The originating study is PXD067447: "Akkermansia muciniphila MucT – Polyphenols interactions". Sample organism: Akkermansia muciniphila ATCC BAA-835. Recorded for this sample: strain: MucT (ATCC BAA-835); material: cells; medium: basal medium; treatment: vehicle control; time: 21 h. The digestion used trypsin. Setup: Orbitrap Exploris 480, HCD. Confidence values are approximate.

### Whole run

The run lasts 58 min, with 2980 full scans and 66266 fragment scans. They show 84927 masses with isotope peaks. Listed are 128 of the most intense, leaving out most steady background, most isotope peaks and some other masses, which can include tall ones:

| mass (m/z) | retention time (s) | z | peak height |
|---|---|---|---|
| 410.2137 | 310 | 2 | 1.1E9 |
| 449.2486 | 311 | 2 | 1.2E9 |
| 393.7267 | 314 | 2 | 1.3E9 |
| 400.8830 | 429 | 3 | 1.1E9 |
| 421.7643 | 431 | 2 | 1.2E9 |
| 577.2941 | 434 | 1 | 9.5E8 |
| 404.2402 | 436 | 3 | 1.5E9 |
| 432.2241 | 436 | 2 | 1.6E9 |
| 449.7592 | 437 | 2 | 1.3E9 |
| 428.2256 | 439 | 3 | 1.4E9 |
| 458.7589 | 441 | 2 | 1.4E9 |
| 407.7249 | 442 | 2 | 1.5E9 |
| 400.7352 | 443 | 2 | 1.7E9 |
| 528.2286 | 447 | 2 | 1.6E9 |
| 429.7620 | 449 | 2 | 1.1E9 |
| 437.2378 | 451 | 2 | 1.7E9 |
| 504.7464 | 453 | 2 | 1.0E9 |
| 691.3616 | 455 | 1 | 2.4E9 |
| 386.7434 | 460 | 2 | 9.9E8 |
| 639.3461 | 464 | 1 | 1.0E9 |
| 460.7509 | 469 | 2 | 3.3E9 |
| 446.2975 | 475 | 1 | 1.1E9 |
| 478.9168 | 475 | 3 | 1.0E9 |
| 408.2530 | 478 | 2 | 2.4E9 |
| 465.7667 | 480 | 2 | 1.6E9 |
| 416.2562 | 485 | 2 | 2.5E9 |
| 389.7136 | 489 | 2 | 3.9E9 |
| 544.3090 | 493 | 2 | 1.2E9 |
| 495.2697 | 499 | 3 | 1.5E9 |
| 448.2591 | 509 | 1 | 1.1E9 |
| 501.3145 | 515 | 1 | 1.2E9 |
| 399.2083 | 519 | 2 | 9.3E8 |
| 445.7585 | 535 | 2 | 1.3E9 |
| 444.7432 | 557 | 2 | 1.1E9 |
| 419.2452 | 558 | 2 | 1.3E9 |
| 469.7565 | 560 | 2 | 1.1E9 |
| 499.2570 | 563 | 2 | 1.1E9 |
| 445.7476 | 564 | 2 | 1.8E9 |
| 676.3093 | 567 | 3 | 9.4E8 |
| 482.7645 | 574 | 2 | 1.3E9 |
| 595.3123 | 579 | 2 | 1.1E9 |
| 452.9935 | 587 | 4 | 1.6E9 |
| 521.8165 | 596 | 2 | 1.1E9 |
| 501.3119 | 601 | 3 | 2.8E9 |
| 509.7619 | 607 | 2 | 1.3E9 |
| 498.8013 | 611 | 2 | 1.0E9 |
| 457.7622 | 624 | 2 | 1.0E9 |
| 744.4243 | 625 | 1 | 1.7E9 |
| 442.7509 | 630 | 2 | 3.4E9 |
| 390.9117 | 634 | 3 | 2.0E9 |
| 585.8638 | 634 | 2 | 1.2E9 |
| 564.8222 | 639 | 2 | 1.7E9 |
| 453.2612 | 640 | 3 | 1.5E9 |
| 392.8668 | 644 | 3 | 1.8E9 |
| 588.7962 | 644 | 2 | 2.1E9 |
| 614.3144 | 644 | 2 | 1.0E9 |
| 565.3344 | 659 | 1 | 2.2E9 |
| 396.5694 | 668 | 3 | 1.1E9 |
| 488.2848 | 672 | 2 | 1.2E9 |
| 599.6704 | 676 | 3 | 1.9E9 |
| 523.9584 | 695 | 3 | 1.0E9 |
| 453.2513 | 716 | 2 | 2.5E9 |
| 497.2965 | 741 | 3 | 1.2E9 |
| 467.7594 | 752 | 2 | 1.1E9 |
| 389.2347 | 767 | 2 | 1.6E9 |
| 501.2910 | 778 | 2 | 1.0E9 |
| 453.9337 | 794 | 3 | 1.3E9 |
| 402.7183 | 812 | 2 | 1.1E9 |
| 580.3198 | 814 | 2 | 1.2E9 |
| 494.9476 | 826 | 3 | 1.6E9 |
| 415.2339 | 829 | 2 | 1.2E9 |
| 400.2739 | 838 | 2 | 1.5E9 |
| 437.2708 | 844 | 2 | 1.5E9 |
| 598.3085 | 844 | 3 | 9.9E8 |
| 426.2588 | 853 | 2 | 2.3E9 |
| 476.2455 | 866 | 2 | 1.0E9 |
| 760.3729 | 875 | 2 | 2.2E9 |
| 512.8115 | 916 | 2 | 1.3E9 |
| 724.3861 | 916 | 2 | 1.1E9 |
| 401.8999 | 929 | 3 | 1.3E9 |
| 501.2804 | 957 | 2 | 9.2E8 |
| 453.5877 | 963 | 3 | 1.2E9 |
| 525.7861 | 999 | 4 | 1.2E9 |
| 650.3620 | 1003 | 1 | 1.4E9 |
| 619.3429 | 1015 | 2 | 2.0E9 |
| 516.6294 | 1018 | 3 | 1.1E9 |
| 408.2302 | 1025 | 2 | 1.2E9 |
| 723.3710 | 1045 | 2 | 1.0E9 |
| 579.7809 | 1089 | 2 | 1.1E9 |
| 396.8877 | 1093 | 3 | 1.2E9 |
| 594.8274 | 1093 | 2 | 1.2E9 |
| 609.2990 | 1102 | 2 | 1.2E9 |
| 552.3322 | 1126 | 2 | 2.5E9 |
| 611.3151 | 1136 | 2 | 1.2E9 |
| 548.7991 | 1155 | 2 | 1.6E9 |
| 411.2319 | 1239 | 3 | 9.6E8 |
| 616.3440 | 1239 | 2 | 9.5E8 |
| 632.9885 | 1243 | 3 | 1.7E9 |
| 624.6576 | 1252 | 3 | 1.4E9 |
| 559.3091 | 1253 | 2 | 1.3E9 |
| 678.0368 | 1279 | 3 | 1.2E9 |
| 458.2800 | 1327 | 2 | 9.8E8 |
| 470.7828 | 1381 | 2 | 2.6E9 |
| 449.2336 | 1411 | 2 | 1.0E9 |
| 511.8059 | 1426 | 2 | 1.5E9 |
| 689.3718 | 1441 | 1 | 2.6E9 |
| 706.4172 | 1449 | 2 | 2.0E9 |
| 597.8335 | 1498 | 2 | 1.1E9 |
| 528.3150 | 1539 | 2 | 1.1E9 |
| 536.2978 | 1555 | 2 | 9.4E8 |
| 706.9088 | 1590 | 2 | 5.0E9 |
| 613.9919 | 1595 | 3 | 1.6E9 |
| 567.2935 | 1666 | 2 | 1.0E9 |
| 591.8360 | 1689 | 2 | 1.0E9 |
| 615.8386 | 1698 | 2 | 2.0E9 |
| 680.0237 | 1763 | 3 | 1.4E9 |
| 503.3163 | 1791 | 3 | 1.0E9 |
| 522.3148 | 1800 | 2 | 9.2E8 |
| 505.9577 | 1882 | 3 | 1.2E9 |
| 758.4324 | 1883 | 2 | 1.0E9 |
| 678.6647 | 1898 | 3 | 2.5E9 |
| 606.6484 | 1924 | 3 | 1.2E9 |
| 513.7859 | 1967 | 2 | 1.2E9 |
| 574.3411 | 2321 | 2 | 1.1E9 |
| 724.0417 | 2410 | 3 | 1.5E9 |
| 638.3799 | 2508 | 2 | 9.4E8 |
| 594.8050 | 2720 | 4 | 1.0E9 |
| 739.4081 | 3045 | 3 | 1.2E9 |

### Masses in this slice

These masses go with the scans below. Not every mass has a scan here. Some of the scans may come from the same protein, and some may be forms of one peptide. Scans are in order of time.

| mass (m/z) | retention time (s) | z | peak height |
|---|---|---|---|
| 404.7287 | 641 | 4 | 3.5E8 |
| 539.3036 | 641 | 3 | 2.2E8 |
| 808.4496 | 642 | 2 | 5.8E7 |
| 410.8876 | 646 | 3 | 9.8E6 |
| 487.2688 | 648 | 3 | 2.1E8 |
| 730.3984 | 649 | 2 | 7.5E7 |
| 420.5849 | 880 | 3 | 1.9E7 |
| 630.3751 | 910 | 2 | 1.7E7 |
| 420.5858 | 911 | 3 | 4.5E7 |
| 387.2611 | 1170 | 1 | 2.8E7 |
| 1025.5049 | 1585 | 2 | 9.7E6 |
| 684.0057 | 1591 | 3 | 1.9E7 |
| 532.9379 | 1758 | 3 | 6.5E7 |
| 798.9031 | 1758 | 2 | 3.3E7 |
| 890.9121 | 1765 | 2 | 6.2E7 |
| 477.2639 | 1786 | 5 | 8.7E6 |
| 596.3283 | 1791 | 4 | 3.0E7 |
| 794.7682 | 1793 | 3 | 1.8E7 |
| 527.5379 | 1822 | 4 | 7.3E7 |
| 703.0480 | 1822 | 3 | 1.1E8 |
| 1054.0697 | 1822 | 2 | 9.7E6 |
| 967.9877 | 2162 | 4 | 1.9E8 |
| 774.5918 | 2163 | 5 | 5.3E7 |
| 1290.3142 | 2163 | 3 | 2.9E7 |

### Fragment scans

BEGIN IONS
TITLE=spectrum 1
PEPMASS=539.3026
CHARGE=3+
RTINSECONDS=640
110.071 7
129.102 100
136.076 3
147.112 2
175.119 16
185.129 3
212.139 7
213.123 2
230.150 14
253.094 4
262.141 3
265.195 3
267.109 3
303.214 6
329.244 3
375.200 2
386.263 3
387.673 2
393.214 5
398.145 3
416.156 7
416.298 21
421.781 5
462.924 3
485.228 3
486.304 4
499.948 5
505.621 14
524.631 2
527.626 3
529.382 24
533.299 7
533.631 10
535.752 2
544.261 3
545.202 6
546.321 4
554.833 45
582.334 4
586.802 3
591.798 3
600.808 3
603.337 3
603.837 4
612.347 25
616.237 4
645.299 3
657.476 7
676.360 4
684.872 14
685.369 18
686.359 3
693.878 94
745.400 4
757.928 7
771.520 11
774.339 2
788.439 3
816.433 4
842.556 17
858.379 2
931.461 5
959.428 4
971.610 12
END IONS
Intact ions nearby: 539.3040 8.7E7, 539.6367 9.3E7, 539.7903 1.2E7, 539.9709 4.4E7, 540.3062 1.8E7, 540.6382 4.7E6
Possible sequences:
1. TKYDHEANKLLKR (confident, 99%)
Matched peaks:
y11++: 693.878
y9++: 554.833
y10++: 612.347
y4: 529.382
y3: 416.298
y11-NH3++: 685.369
y7: 842.556
y1: 175.119
b2: 230.150
y11-H2O++: 684.872
y12+++: 505.621
y6: 771.520
precursor-NH3+++: 533.631
y12++: 757.928
imm H: 110.071
b2-H2O: 212.139
y5: 657.476
precursor-H2O+++: 533.299
int YDH: 416.156
y2: 303.214
int YDHE: 545.202
y7++: 421.781
b3: 393.214
y10-NH3++: 603.837
y8++: 486.304
b8: 959.428
int DH: 253.094
y9-NH3++: 546.321
imm Y: 136.076
y4++: 265.195
b10++: 600.808
y6++: 386.263
b9++: 544.261
b5: 645.299
b10-H2O++: 591.798
y10-H2O++: 603.337
y5++: 329.244
int HE: 267.109
y11+++: 462.924
b9-NH3++: 535.752
b2-NH3: 213.123
b6: 774.339
b3-H2O: 375.200
b6++: 387.673

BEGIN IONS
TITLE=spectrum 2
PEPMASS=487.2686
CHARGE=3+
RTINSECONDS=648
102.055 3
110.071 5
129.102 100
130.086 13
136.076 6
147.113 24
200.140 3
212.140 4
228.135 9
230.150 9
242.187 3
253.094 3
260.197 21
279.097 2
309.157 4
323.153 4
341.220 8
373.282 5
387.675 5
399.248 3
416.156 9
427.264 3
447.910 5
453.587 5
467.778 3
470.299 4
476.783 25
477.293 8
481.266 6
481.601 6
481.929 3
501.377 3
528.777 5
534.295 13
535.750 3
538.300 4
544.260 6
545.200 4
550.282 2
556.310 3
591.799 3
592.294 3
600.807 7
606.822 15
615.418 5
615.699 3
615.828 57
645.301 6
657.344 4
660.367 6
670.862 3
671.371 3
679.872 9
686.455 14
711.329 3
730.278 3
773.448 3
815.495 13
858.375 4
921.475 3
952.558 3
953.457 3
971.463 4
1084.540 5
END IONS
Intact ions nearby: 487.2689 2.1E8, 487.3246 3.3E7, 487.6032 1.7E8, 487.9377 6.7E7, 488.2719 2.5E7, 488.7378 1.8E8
Compared with scan 1, this peptide measures about 156.10 Da lighter. Recurring here: that scan's b2, b5, b6++, b9++ and b10++. Shifted by that mass: that scan's y2 to 147.113 (y1 here), y3 to 260.197 (y2 here), y4 to 373.282 (y3 here), y5 to 501.377 (y4 here), y6 to 615.418 (y5 here).
Possible sequences:
1. TKYDHEANKLLK (confident, 99%)
Matched peaks:
y1-H2O: 129.102
y10++: 615.828
y8++: 476.783
y1: 147.113
y2: 260.197
y10-H2O++: 606.822
y6: 686.455
y9++: 534.295
y7: 815.495
y1-NH3: 130.086
y11++: 679.872
b2: 230.150
int YDH: 416.156
b10++: 600.807
b5: 645.301
precursor-H2O+++ iso1: 481.601
imm Y: 136.076
b9++: 544.260
precursor-H2O+++: 481.266
imm H: 110.071
y11+++: 453.587
b6++: 387.675
y3: 373.282
y5: 615.418
b5++: 323.153
int YDHE: 545.200
b11++: 657.344
b2-H2O: 212.140
int ANKL: 427.264
imm E: 102.055
b9-NH3++: 535.750
int DH: 253.094
y2-H2O: 242.187
y4: 501.377
y8-H2O++: 467.778
b10-NH3++: 592.294
y8: 952.558
b10-H2O++: 591.799
y7-H2O++: 399.248
int YD: 279.097

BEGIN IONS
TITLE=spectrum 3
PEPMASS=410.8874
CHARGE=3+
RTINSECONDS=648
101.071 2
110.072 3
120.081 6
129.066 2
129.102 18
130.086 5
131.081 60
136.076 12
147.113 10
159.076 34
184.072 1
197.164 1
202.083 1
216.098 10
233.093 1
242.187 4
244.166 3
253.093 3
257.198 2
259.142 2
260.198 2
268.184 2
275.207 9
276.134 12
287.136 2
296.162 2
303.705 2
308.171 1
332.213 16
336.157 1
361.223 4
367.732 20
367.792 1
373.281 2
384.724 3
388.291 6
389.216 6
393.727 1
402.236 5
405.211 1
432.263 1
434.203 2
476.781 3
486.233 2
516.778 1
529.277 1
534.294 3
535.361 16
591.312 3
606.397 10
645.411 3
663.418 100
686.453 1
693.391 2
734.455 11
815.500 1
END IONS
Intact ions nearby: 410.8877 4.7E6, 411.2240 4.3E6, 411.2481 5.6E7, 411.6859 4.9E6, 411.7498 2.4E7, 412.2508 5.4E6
Compared with scan 2, this peptide measures about 229.14 Da lighter. Recurring here: that scan's y1, y2, y3, y6, y7, y8++ and y9++. Shifted by that mass, divided by the ion's charge: scan 2's b10++ to 486.233 (b8++ here).
Possible sequences:
1. YDHEANKLLK (probable, 90%)
Matched peaks:
y1-H2O: 129.102
imm Y: 136.076
y1: 147.113
y1-NH3: 130.086
y2-H2O: 242.187
y8++: 476.781
y9++: 534.294
imm H: 110.072
y2: 260.198
y3: 373.281
b8++: 486.233
precursor-NH3+++: 405.211
y7: 815.500
y6: 686.453

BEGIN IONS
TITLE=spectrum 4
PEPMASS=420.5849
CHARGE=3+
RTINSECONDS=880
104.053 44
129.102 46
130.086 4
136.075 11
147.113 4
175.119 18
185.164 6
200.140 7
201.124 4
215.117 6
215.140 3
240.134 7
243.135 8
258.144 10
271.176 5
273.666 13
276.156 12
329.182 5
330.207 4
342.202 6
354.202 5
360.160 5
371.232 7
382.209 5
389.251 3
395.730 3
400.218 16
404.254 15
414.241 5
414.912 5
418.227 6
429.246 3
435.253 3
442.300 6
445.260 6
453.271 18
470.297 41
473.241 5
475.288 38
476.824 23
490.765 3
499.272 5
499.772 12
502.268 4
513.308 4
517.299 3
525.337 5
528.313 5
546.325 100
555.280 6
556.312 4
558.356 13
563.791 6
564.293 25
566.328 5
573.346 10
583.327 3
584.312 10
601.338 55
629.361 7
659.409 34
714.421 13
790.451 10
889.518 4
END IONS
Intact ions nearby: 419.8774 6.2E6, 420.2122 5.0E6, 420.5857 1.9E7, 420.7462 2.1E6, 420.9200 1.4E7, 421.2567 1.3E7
Possible sequences:
1. KLEVMIAAKEK (confident, 99%)
Matched peaks:
y5: 546.325
b5: 601.338
y1-H2O: 129.102
imm M: 104.053
b4: 470.297
y4: 475.288
y6: 659.409
b4-NH3: 453.271
int AAKE: 400.218
y3: 404.254
b6: 714.421
y5++: 273.666
y2: 276.156
b5-NH3: 584.312
a5: 573.346
y7: 790.451
y2-H2O: 258.144
int LE: 243.135
int AK: 200.140
b3: 371.232
int LEV: 342.202
a4: 442.300
y8++: 445.260
int AKE: 329.182
precursor-NH3+++: 414.912
int AAK: 271.176
y10++: 566.328
int EVM: 360.160
y5-H2O: 528.313
b3-NH3: 354.202
int LEVM: 473.241
y1: 147.113
y6++: 330.207
y8: 889.518
y1-NH3: 130.086
int LE-CO: 215.140
b5-H2O: 583.327
y7++: 395.730

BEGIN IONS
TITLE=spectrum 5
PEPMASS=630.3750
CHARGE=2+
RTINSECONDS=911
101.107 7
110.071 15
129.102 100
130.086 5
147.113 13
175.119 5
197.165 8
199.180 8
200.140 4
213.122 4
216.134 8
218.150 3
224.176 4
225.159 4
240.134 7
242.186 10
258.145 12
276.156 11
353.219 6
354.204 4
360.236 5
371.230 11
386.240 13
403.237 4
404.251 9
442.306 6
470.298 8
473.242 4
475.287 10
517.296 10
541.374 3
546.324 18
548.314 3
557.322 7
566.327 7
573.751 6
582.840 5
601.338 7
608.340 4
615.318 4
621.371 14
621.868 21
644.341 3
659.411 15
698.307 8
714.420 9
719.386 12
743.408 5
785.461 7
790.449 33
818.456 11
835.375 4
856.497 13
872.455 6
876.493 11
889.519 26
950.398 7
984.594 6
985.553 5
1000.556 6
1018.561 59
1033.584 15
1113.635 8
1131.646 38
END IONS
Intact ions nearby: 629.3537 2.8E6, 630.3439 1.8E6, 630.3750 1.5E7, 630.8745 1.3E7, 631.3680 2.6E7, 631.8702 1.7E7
Same neutral mass as scan 4, in a different charge state. The peaks in common include that scan's y2, y3, y4, y5, y6, y7, y8 and y10++.
Possible sequences:
1. KLEVMIAAKEK (confident, 99%)
Matched peaks:
y1-H2O: 129.102
y9: 1018.561
y10: 1131.646
y7: 790.449
y8: 889.519
precursor-H2O++ iso1: 621.868
y5: 546.324
y6: 659.411
precursor-H2O++: 621.371
b8: 856.497
y1: 147.113
y3-H2O: 386.240
y2-H2O: 258.145
y2: 276.156
b3: 371.230
y4: 475.287
b2: 242.186
y3: 404.251
b6: 714.420
b4: 470.298
b10: 1113.635
b10++: 557.322
b5: 601.338
b7: 785.461
y10++: 566.327
a1: 101.107
y9-H2O: 1000.556
b9: 984.594
b3-H2O: 353.219
y1-NH3: 130.086
int AK: 200.140
b2-H2O: 224.176
b3-NH3: 354.204
int LEVM: 473.242
b2-NH3: 225.159
b10-H2O++: 548.314
Apparently also in the isolation window: LISKVMLDGKR, charge 2, m/z 630.38; its peaks: y1 175.119, y3 360.236, b4 442.306, b5 541.374, y6 719.386, y7 818.456, y9 1033.584

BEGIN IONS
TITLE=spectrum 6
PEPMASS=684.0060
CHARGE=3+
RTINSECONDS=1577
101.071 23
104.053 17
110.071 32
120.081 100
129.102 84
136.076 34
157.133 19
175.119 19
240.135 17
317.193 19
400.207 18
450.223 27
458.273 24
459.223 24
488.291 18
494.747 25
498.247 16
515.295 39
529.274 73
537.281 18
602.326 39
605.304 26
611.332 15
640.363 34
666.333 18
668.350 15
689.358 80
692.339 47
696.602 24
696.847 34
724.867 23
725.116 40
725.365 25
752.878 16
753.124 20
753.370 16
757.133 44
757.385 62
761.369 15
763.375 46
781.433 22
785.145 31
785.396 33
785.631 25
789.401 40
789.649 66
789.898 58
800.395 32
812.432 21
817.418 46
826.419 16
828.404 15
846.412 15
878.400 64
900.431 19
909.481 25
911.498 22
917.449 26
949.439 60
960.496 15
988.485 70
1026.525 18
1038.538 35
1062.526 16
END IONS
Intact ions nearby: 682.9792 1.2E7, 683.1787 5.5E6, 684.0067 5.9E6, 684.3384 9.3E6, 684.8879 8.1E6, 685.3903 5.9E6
Possible sequences:
1. LRDGYPGSAALADAYPDAAR (confident, 99%)
Matched peaks:
y5: 529.274
b10: 988.485
y8: 878.400
y9: 949.439
y6: 692.339
y7: 763.375
imm Y: 136.076
b9-H2O++: 450.223
b9: 917.449
b5: 605.304
b10++: 494.747
y3: 317.193
y1: 175.119
y10: 1062.526
b8-H2O: 828.404
b15++: 761.369
b8: 846.412
a10: 960.496

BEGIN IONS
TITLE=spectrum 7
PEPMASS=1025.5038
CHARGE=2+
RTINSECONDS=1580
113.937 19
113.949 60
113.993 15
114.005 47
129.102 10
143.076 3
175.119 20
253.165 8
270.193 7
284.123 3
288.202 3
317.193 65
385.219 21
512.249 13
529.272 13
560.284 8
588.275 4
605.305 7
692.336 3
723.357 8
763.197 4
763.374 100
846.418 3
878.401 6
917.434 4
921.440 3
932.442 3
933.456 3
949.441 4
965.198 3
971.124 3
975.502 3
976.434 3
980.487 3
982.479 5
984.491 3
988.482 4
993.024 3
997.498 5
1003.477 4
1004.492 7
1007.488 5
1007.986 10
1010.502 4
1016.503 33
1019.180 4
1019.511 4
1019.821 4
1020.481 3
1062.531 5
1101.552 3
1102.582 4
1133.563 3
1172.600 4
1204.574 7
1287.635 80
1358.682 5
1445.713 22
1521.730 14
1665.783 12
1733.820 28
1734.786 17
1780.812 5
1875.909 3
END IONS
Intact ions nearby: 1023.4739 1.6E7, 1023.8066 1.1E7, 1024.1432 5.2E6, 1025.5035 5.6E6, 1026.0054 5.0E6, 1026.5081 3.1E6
Same neutral mass as scan 6, at another charge and at about the same time. The peaks in common include that scan's y1, y3, y5, y6, y7, y8, y9 and y10.
Possible sequences:
1. LRDGYPGSAALADAYPDAAR (confident, 99%)
Matched peaks:
y7: 763.374
b13: 1287.635
y3: 317.193
precursor-H2O++: 1016.503
b17: 1733.820
y15: 1445.713
b3: 385.219
y1: 175.119
b15: 1521.730
y5: 529.272
y5-NH3: 512.249
y17: 1665.783
b2-NH3: 253.165
y15++: 723.357
b5: 605.305
b2: 270.193
y8: 878.401
y18: 1780.812
y10: 1062.531
b14: 1358.682
b5-NH3: 588.275
b10: 988.482
y9: 949.441
b12: 1172.600
b9: 917.434
b11: 1101.552
b8: 846.418
int PDA: 284.123
y6: 692.336
b19: 1875.909
y11: 1133.563

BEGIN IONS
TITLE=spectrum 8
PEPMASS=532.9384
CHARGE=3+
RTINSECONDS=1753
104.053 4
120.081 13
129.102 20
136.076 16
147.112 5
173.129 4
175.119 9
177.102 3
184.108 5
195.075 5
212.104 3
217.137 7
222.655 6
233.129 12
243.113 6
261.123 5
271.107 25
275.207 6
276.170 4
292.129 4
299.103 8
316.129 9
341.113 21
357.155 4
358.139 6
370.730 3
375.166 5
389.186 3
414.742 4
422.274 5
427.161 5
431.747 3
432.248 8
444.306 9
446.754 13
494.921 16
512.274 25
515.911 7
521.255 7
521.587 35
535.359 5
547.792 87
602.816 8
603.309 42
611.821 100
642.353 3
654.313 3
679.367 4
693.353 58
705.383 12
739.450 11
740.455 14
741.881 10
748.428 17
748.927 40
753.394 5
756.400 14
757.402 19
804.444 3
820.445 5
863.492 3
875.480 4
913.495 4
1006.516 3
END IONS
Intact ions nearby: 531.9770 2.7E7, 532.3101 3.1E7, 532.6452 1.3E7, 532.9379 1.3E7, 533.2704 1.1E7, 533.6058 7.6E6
Possible sequences:
1. NPYQAMAVYDRLR (confident, 99%)
Matched peaks:
y10++: 611.821
y9++: 547.792
y11++: 693.353
y10-NH3++: 603.309
y8++: 512.274
y12+++: 494.921
imm Y: 136.076
y7++: 446.754
int PY-CO: 233.129
y12++: 741.881
y3: 444.306
y1: 175.119
y10-H2O++: 602.816
b3-NH3: 358.139
y3++: 222.655
b2-NH3: 195.075
b3: 375.166
a2: 184.108
int PY: 261.123
int YQ: 292.129
b3-H2O: 357.155
imm M: 104.053
y7-NH3: 875.480
b2: 212.104
y8-NH3: 1006.516
Apparently also in the isolation window: VSDRLAGGVGFLFKK, charge 3, m/z 531.98; its peaks: y1 147.112, y2 275.207, y3 422.274, y4 535.359, b6 642.353, y6 739.450, b8 756.400

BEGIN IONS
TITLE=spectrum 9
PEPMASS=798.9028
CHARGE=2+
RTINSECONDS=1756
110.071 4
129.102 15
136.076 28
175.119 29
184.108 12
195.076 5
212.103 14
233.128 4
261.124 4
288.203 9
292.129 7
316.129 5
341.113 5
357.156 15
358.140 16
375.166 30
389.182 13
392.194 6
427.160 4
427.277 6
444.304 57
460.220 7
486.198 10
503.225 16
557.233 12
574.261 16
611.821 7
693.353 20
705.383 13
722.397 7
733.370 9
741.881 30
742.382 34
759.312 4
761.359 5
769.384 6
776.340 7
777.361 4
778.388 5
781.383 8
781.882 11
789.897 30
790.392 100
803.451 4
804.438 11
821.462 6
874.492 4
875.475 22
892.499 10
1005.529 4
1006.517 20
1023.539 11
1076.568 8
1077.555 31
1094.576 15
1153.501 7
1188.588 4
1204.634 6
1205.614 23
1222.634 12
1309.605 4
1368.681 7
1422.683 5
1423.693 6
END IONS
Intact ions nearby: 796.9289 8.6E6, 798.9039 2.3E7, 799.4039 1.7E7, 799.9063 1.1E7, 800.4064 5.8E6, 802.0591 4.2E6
Same neutral mass as scan 8, at another charge and at about the same time. Recurring here: that scan's b2, b3, y1, y3, y10++, y11++ and y12++.
Possible sequences:
1. NPYQAMAVYDRLR (confident, 99%)
Matched peaks:
precursor-NH3++: 790.392
y3: 444.304
y12++ iso1: 742.382
y9-NH3: 1077.555
y12++: 741.881
precursor-H2O++: 789.897
b3: 375.166
y1: 175.119
imm Y: 136.076
y10-NH3: 1205.614
y7-NH3: 875.475
y8-NH3: 1006.517
y11++: 693.353
b3-NH3: 358.140
b4: 503.225
b5: 574.261
y9: 1094.576
b3-H2O: 357.156
b2: 212.103
int PYQ: 389.182
b5-NH3: 557.233
y10: 1222.634
a2: 184.108
y8: 1023.539
y6-NH3: 804.438
b4-NH3: 486.198
y7: 892.499
y2: 288.203
y12-NH3++: 733.370
y9-H2O: 1076.568
y11-NH3: 1368.681
y5: 722.397
b10: 1153.501
y10++: 611.821
int PYQA: 460.220
b7: 776.340
int YQ: 292.129
b12 iso1: 1423.693
y3-NH3: 427.277
y10-H2O: 1204.634
y6: 821.462
b12: 1422.683
b2-NH3: 195.076
y7-H2O: 874.492
int PY-CO: 233.128
y6-H2O: 803.451
b7-NH3: 759.312
y8-H2O: 1005.529
int PY: 261.124
b11: 1309.605

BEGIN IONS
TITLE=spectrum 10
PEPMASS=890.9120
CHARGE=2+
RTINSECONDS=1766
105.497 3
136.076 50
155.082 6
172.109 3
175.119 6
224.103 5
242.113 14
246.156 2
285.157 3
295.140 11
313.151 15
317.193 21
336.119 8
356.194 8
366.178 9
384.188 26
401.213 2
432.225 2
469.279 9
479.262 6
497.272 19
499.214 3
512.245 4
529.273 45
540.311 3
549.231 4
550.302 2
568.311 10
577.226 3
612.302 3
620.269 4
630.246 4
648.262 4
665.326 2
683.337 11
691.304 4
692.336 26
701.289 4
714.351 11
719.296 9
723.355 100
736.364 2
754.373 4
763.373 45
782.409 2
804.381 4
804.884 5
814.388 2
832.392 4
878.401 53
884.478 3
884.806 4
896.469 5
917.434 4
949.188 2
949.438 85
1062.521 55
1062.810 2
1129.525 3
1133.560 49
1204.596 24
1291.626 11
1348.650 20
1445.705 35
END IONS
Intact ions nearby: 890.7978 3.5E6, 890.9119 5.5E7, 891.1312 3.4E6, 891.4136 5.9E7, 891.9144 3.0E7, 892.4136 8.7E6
Compared with scan 7, this peptide measures about 269.18 Da lighter. The peaks in common include scan 7's y6, y7, y8, y9, y10, y11, y15 and y15++. Moved by the same mass: scan 7's b5 to 336.119 (b3 here), b8 to 577.226 (b6 here), b9 to 648.262 (b7 here), b10 to 719.296 (b8 here).
Possible sequences:
1. DGYPGSAALADAYPDAAR (confident, 99%)
Matched peaks:
y15++: 723.355
y9: 949.438
y10: 1062.521
y8: 878.401
imm Y: 136.076
y11: 1133.560
y5: 529.273
y7: 763.373
y15: 1445.705
int PGSAA: 384.188
y6: 692.336
y12: 1204.596
y3: 317.193
y14: 1348.650
int PGSAAL: 497.272
int PGSA: 313.151
int PGS: 242.113
y15-H2O++: 714.351
y13: 1291.626
b8: 719.296
b3: 336.119
int PG: 155.082
y1: 175.119
int PGS-H2O: 224.103
y16++: 804.884
b7-H2O: 630.246
a7: 620.269
b9: 832.392
a8: 691.304
y5-NH3: 512.245
b7: 648.262
b8-H2O: 701.289
a6: 549.231
b6: 577.226
y2: 246.156
y4: 432.225

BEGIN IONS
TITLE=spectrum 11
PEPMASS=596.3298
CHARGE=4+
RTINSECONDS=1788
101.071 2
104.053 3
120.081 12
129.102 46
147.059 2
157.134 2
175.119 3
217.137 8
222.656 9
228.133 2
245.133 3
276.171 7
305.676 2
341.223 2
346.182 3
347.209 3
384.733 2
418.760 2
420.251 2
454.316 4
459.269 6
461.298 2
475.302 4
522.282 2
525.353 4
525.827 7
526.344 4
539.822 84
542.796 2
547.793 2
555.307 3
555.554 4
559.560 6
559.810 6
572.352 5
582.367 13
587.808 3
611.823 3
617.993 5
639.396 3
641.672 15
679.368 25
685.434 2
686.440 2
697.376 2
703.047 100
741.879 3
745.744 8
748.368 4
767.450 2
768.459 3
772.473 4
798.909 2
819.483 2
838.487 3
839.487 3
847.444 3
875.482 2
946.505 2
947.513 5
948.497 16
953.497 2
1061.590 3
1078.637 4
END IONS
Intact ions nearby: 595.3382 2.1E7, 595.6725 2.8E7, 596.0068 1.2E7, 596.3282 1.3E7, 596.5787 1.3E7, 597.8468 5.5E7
Against scan 8, this peptide measures about 785.50 Da heavier. Shared peaks include that scan's y1, y3++, y9++, y10++ and y12++.
Possible sequences:
1. FKALAVRNPYQAMAVYDRLR (confident, 99%)
Matched peaks:
y18+++: 703.047
y17+++: 679.368
y16+++: 641.672
imm F: 120.081
y3++: 222.656
y19+++: 745.744
b2: 276.171
y19++++ iso1: 559.810
y19++++: 559.560
y15+++: 617.993
b3: 347.209
y12++: 741.879
y10++: 611.823
imm M: 104.053
y1: 175.119
y13++: 798.909
y16-NH3++: 953.497
y9++: 547.793
y7-NH3: 875.482
imm Q: 101.071

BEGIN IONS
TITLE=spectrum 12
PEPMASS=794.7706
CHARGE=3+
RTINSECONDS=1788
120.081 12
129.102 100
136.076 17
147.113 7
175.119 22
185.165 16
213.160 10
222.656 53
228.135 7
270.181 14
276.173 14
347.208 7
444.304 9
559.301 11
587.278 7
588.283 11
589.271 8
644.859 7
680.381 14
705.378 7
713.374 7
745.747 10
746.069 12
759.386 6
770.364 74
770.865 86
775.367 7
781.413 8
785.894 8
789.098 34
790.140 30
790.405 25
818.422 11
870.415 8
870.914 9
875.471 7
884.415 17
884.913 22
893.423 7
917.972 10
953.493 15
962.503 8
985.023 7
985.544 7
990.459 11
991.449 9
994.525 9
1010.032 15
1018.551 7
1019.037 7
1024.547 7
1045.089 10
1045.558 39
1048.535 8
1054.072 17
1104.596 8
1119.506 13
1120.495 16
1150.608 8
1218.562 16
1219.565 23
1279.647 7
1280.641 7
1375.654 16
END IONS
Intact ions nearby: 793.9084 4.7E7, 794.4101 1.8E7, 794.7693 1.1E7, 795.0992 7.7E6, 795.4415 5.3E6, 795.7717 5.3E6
The same neutral mass as scan 11, at another charge and at about the same time. Shared peaks include scan 11's b2, b3, y1, y3++ and y19+++.
Possible sequences:
1. FKALAVRNPYQAMAVYDRLR (probable, 90%)
Matched peaks:
y3++: 222.656
y18-NH3++: 1045.558
precursor-NH3+++: 789.098
y1: 175.119
imm Y: 136.076
y18++: 1054.072
y16-NH3++: 953.493
y17-NH3++: 1010.032
b12++: 680.381
b2: 276.173
imm F: 120.081
y19+++: 745.747
y15-NH3++: 917.972
y3: 444.304
b19++: 1104.596
b14++: 781.413
b11++: 644.859
b3: 347.208
y7-NH3: 875.471
y5-NH3: 705.378
y17++: 1018.551

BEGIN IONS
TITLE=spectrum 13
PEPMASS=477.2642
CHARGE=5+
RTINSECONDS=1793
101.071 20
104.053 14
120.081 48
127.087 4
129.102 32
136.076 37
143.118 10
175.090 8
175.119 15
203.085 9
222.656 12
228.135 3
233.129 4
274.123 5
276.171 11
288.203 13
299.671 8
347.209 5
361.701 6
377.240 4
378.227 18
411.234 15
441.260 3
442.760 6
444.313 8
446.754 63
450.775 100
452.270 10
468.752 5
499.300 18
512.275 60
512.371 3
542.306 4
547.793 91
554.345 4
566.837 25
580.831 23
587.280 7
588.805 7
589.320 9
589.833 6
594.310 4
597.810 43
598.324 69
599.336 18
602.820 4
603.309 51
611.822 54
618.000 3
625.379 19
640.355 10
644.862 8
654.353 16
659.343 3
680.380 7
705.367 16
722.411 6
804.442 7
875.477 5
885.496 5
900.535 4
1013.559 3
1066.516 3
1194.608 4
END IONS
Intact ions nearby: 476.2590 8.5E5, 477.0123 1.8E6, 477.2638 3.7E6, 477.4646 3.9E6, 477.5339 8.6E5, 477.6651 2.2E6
The same neutral mass as scan 12, at another charge and at about the same time. Shared peaks include that scan's b2, b3, b11++, b12++, y1 and y3++.
Possible sequences:
1. FKALAVRNPYQAMAVYDRLR (confident, 99%)
Matched peaks:
b8++: 450.775
y9++: 547.793
y7++: 446.754
y8++: 512.275
y10++: 611.822
y10-NH3++: 603.309
imm F: 120.081
imm Y: 136.076
b10++: 580.831
imm Q: 101.071
b9++: 499.300
y5-NH3: 705.367
y6++: 411.234
y1: 175.119
imm M: 104.053
y2: 288.203
y3++: 222.656
b2: 276.171
int AM: 203.085
b11++: 644.862
int AM-CO: 175.090
y6-NH3: 804.442
b12++: 680.380
y5++: 361.701
b3: 347.209
y7-NH3: 875.477
int AMA: 274.123
y10-H2O++: 602.820
y4-NH3: 542.306
b8: 900.535
y15+++: 618.000
int AVRN: 441.260

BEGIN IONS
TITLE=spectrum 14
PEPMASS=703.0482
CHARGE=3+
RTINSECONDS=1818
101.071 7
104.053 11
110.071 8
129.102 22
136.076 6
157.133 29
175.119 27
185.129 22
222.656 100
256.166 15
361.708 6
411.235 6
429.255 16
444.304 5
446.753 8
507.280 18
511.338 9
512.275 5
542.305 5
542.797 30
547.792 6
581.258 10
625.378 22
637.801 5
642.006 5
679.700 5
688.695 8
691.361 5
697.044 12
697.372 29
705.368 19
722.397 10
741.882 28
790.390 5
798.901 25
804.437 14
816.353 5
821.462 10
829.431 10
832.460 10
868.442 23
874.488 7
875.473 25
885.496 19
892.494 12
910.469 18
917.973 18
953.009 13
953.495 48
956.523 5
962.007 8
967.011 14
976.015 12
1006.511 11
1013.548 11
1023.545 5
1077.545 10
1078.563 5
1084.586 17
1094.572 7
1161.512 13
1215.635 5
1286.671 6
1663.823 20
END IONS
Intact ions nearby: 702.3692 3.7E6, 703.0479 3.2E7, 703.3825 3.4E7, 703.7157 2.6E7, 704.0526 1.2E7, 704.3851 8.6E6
Against scan 13, this peptide measures about 275.16 Da lighter. Recurring here: that scan's y1, y3++, y6++, y7++, y8++ and y9++. Shifted by that mass, divided by the ion's charge: that scan's b8 to 625.378 (b6 here), b11++ to 507.280 (b9++ here), b12++ to 542.797 (b10++ here).
Possible sequences:
1. ALAVRNPYQAMAVYDRLR (confident, 99%)
Matched peaks:
y3++: 222.656
y16-NH3++: 953.495
b10++: 542.797
precursor-NH3+++: 697.372
a2: 157.133
y12++: 741.882
y1: 175.119
y7-NH3: 875.473
y13++: 798.901
y14-NH3++: 868.442
b2: 185.129
b6: 625.378
b15: 1663.823
y5-NH3: 705.368
b8: 885.496
y15-NH3++: 917.973
b9++: 507.280
b16++: 910.469
b10: 1084.586
b3: 256.166
y6-NH3: 804.437
b17++: 967.011
y16-H2O++: 953.009
precursor-H2O+++: 697.044
y7: 892.494
b9: 1013.548
y8-NH3: 1006.511
imm M: 104.053
y9-NH3: 1077.545
y5: 722.397
y6: 821.462
b5: 511.338
y7++: 446.753
y16++: 962.007
imm Q: 101.071
y9: 1094.572
y7-H2O: 874.488
y9++: 547.792
imm Y: 136.076
y6++: 411.235
b12: 1286.671
y8++: 512.275
y4-NH3: 542.305
y3: 444.304
y8: 1023.545
b11: 1215.635
y13-NH3++: 790.390

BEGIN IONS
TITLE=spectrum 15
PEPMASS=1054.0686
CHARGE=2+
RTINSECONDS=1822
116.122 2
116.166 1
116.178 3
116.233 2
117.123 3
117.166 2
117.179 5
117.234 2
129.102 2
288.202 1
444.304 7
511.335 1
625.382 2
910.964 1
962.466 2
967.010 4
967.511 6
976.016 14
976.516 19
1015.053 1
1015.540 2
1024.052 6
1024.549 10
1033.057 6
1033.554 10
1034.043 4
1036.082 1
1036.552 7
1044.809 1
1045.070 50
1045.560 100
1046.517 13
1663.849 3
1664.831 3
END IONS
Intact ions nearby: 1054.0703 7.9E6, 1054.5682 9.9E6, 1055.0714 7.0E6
Same neutral mass as scan 14, in a different charge state and at about the same time. Shared peaks include that scan's b5, b6, b15, b17++ and y3.
Possible sequences:
1. ALAVRNPYQAMAVYDRLR (probable, 90%)
Matched peaks:
precursor-NH3++: 1045.560
precursor-H2O++: 1045.070
y3: 444.304
b17++ iso1: 967.511
b17++: 967.010
b15: 1663.849
b6: 625.382
y2: 288.202
b5: 511.335

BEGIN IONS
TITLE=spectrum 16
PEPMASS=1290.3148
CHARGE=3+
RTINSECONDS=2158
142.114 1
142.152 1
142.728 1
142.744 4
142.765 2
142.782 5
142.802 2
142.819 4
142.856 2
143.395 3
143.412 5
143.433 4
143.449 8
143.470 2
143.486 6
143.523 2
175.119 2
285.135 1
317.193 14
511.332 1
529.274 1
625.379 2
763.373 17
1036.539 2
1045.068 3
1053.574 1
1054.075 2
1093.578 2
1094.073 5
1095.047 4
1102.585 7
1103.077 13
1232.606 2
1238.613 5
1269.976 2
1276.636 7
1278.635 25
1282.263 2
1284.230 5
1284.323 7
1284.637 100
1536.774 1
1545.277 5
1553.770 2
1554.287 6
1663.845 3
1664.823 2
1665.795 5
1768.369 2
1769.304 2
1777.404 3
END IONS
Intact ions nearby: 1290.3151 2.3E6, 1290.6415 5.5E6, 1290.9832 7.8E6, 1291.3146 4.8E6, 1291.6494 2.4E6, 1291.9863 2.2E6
Compared with scan 14, the neutral mass is about 1761.80 Da heavier. Recurring here: scan 14's b5, b6, b15 and y1.
Possible sequences:
1. ALAVRNPYQAMAVYDRLRDGYPGSAALADAYPDAAR (probable, 90%)
Matched peaks:
precursor-NH3+++: 1284.637
y7: 763.373
y3: 317.193
b19++ iso1: 1103.077
b19++: 1102.585
precursor-H2O+++: 1284.323
b29-NH3++: 1545.277
y17: 1665.795
b19-NH3++: 1094.073
y21-NH3++: 1095.047
b18++: 1045.068
b15: 1663.845
b19-H2O++: 1093.578
y1: 175.119
b18-NH3++: 1036.539
b33-NH3++: 1768.369
b6: 625.379
b29++: 1553.770
b5: 511.332
y5: 529.274

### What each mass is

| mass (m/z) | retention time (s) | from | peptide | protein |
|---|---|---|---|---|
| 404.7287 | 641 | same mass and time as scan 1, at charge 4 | TKYDHEANKLLKR | Uncharacterized protein (B2UL22) |
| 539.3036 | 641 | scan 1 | TKYDHEANKLLKR | Uncharacterized protein (B2UL22) |
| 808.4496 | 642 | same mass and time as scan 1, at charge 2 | TKYDHEANKLLKR | Uncharacterized protein (B2UL22) |
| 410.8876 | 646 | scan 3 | YDHEANKLLK | Uncharacterized protein (B2UL22) |
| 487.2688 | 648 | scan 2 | TKYDHEANKLLK | Uncharacterized protein (B2UL22) |
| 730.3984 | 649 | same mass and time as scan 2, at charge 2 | TKYDHEANKLLK | Uncharacterized protein (B2UL22) |
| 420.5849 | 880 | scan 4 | KLEVMIAAKEK | Uncharacterized protein (B2UL22) |
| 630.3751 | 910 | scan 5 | KLEVMIAAKEK | Uncharacterized protein (B2UL22) |
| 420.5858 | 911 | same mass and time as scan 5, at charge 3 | KLEVMIAAKEK | Uncharacterized protein (B2UL22) |
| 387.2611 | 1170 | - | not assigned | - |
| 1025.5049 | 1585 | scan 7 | LRDGYPGSAALADAYPDAAR | Uncharacterized protein (B2UL22) |
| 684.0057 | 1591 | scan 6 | LRDGYPGSAALADAYPDAAR | Uncharacterized protein (B2UL22) |
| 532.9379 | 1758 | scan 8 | NPYQAMAVYDRLR | Uncharacterized protein (B2UL22) |
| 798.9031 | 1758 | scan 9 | NPYQAMAVYDRLR | Uncharacterized protein (B2UL22) |
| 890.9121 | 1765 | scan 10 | DGYPGSAALADAYPDAAR | Uncharacterized protein (B2UL22) |
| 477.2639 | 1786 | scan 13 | FKALAVRNPYQAMAVYDRLR | Uncharacterized protein (B2UL22) |
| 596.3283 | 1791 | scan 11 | FKALAVRNPYQAMAVYDRLR | Uncharacterized protein (B2UL22) |
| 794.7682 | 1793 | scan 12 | FKALAVRNPYQAMAVYDRLR | Uncharacterized protein (B2UL22) |
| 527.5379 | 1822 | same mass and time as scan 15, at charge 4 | ALAVRNPYQAMAVYDRLR | Uncharacterized protein (B2UL22) |
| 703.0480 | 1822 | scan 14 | ALAVRNPYQAMAVYDRLR | Uncharacterized protein (B2UL22) |
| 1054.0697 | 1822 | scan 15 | ALAVRNPYQAMAVYDRLR | Uncharacterized protein (B2UL22) |
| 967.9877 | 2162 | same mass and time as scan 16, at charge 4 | ALAVRNPYQAMAVYDRLRDGYPGSAALADAYPDAAR | Uncharacterized protein (B2UL22) |
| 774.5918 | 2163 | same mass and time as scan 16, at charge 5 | ALAVRNPYQAMAVYDRLRDGYPGSAALADAYPDAAR | Uncharacterized protein (B2UL22) |
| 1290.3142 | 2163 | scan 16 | ALAVRNPYQAMAVYDRLRDGYPGSAALADAYPDAAR | Uncharacterized protein (B2UL22) |

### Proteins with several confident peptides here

- Scans 1, 2, 3, 4, 5, 6, 7, 8, 9, 10, 11, 12, 13, 14, 15 and 16: 10 peptides of Uncharacterized protein (Amuc_1473, B2UL22). These scans cover residues 153-203 and 211-221 of its 408 residues.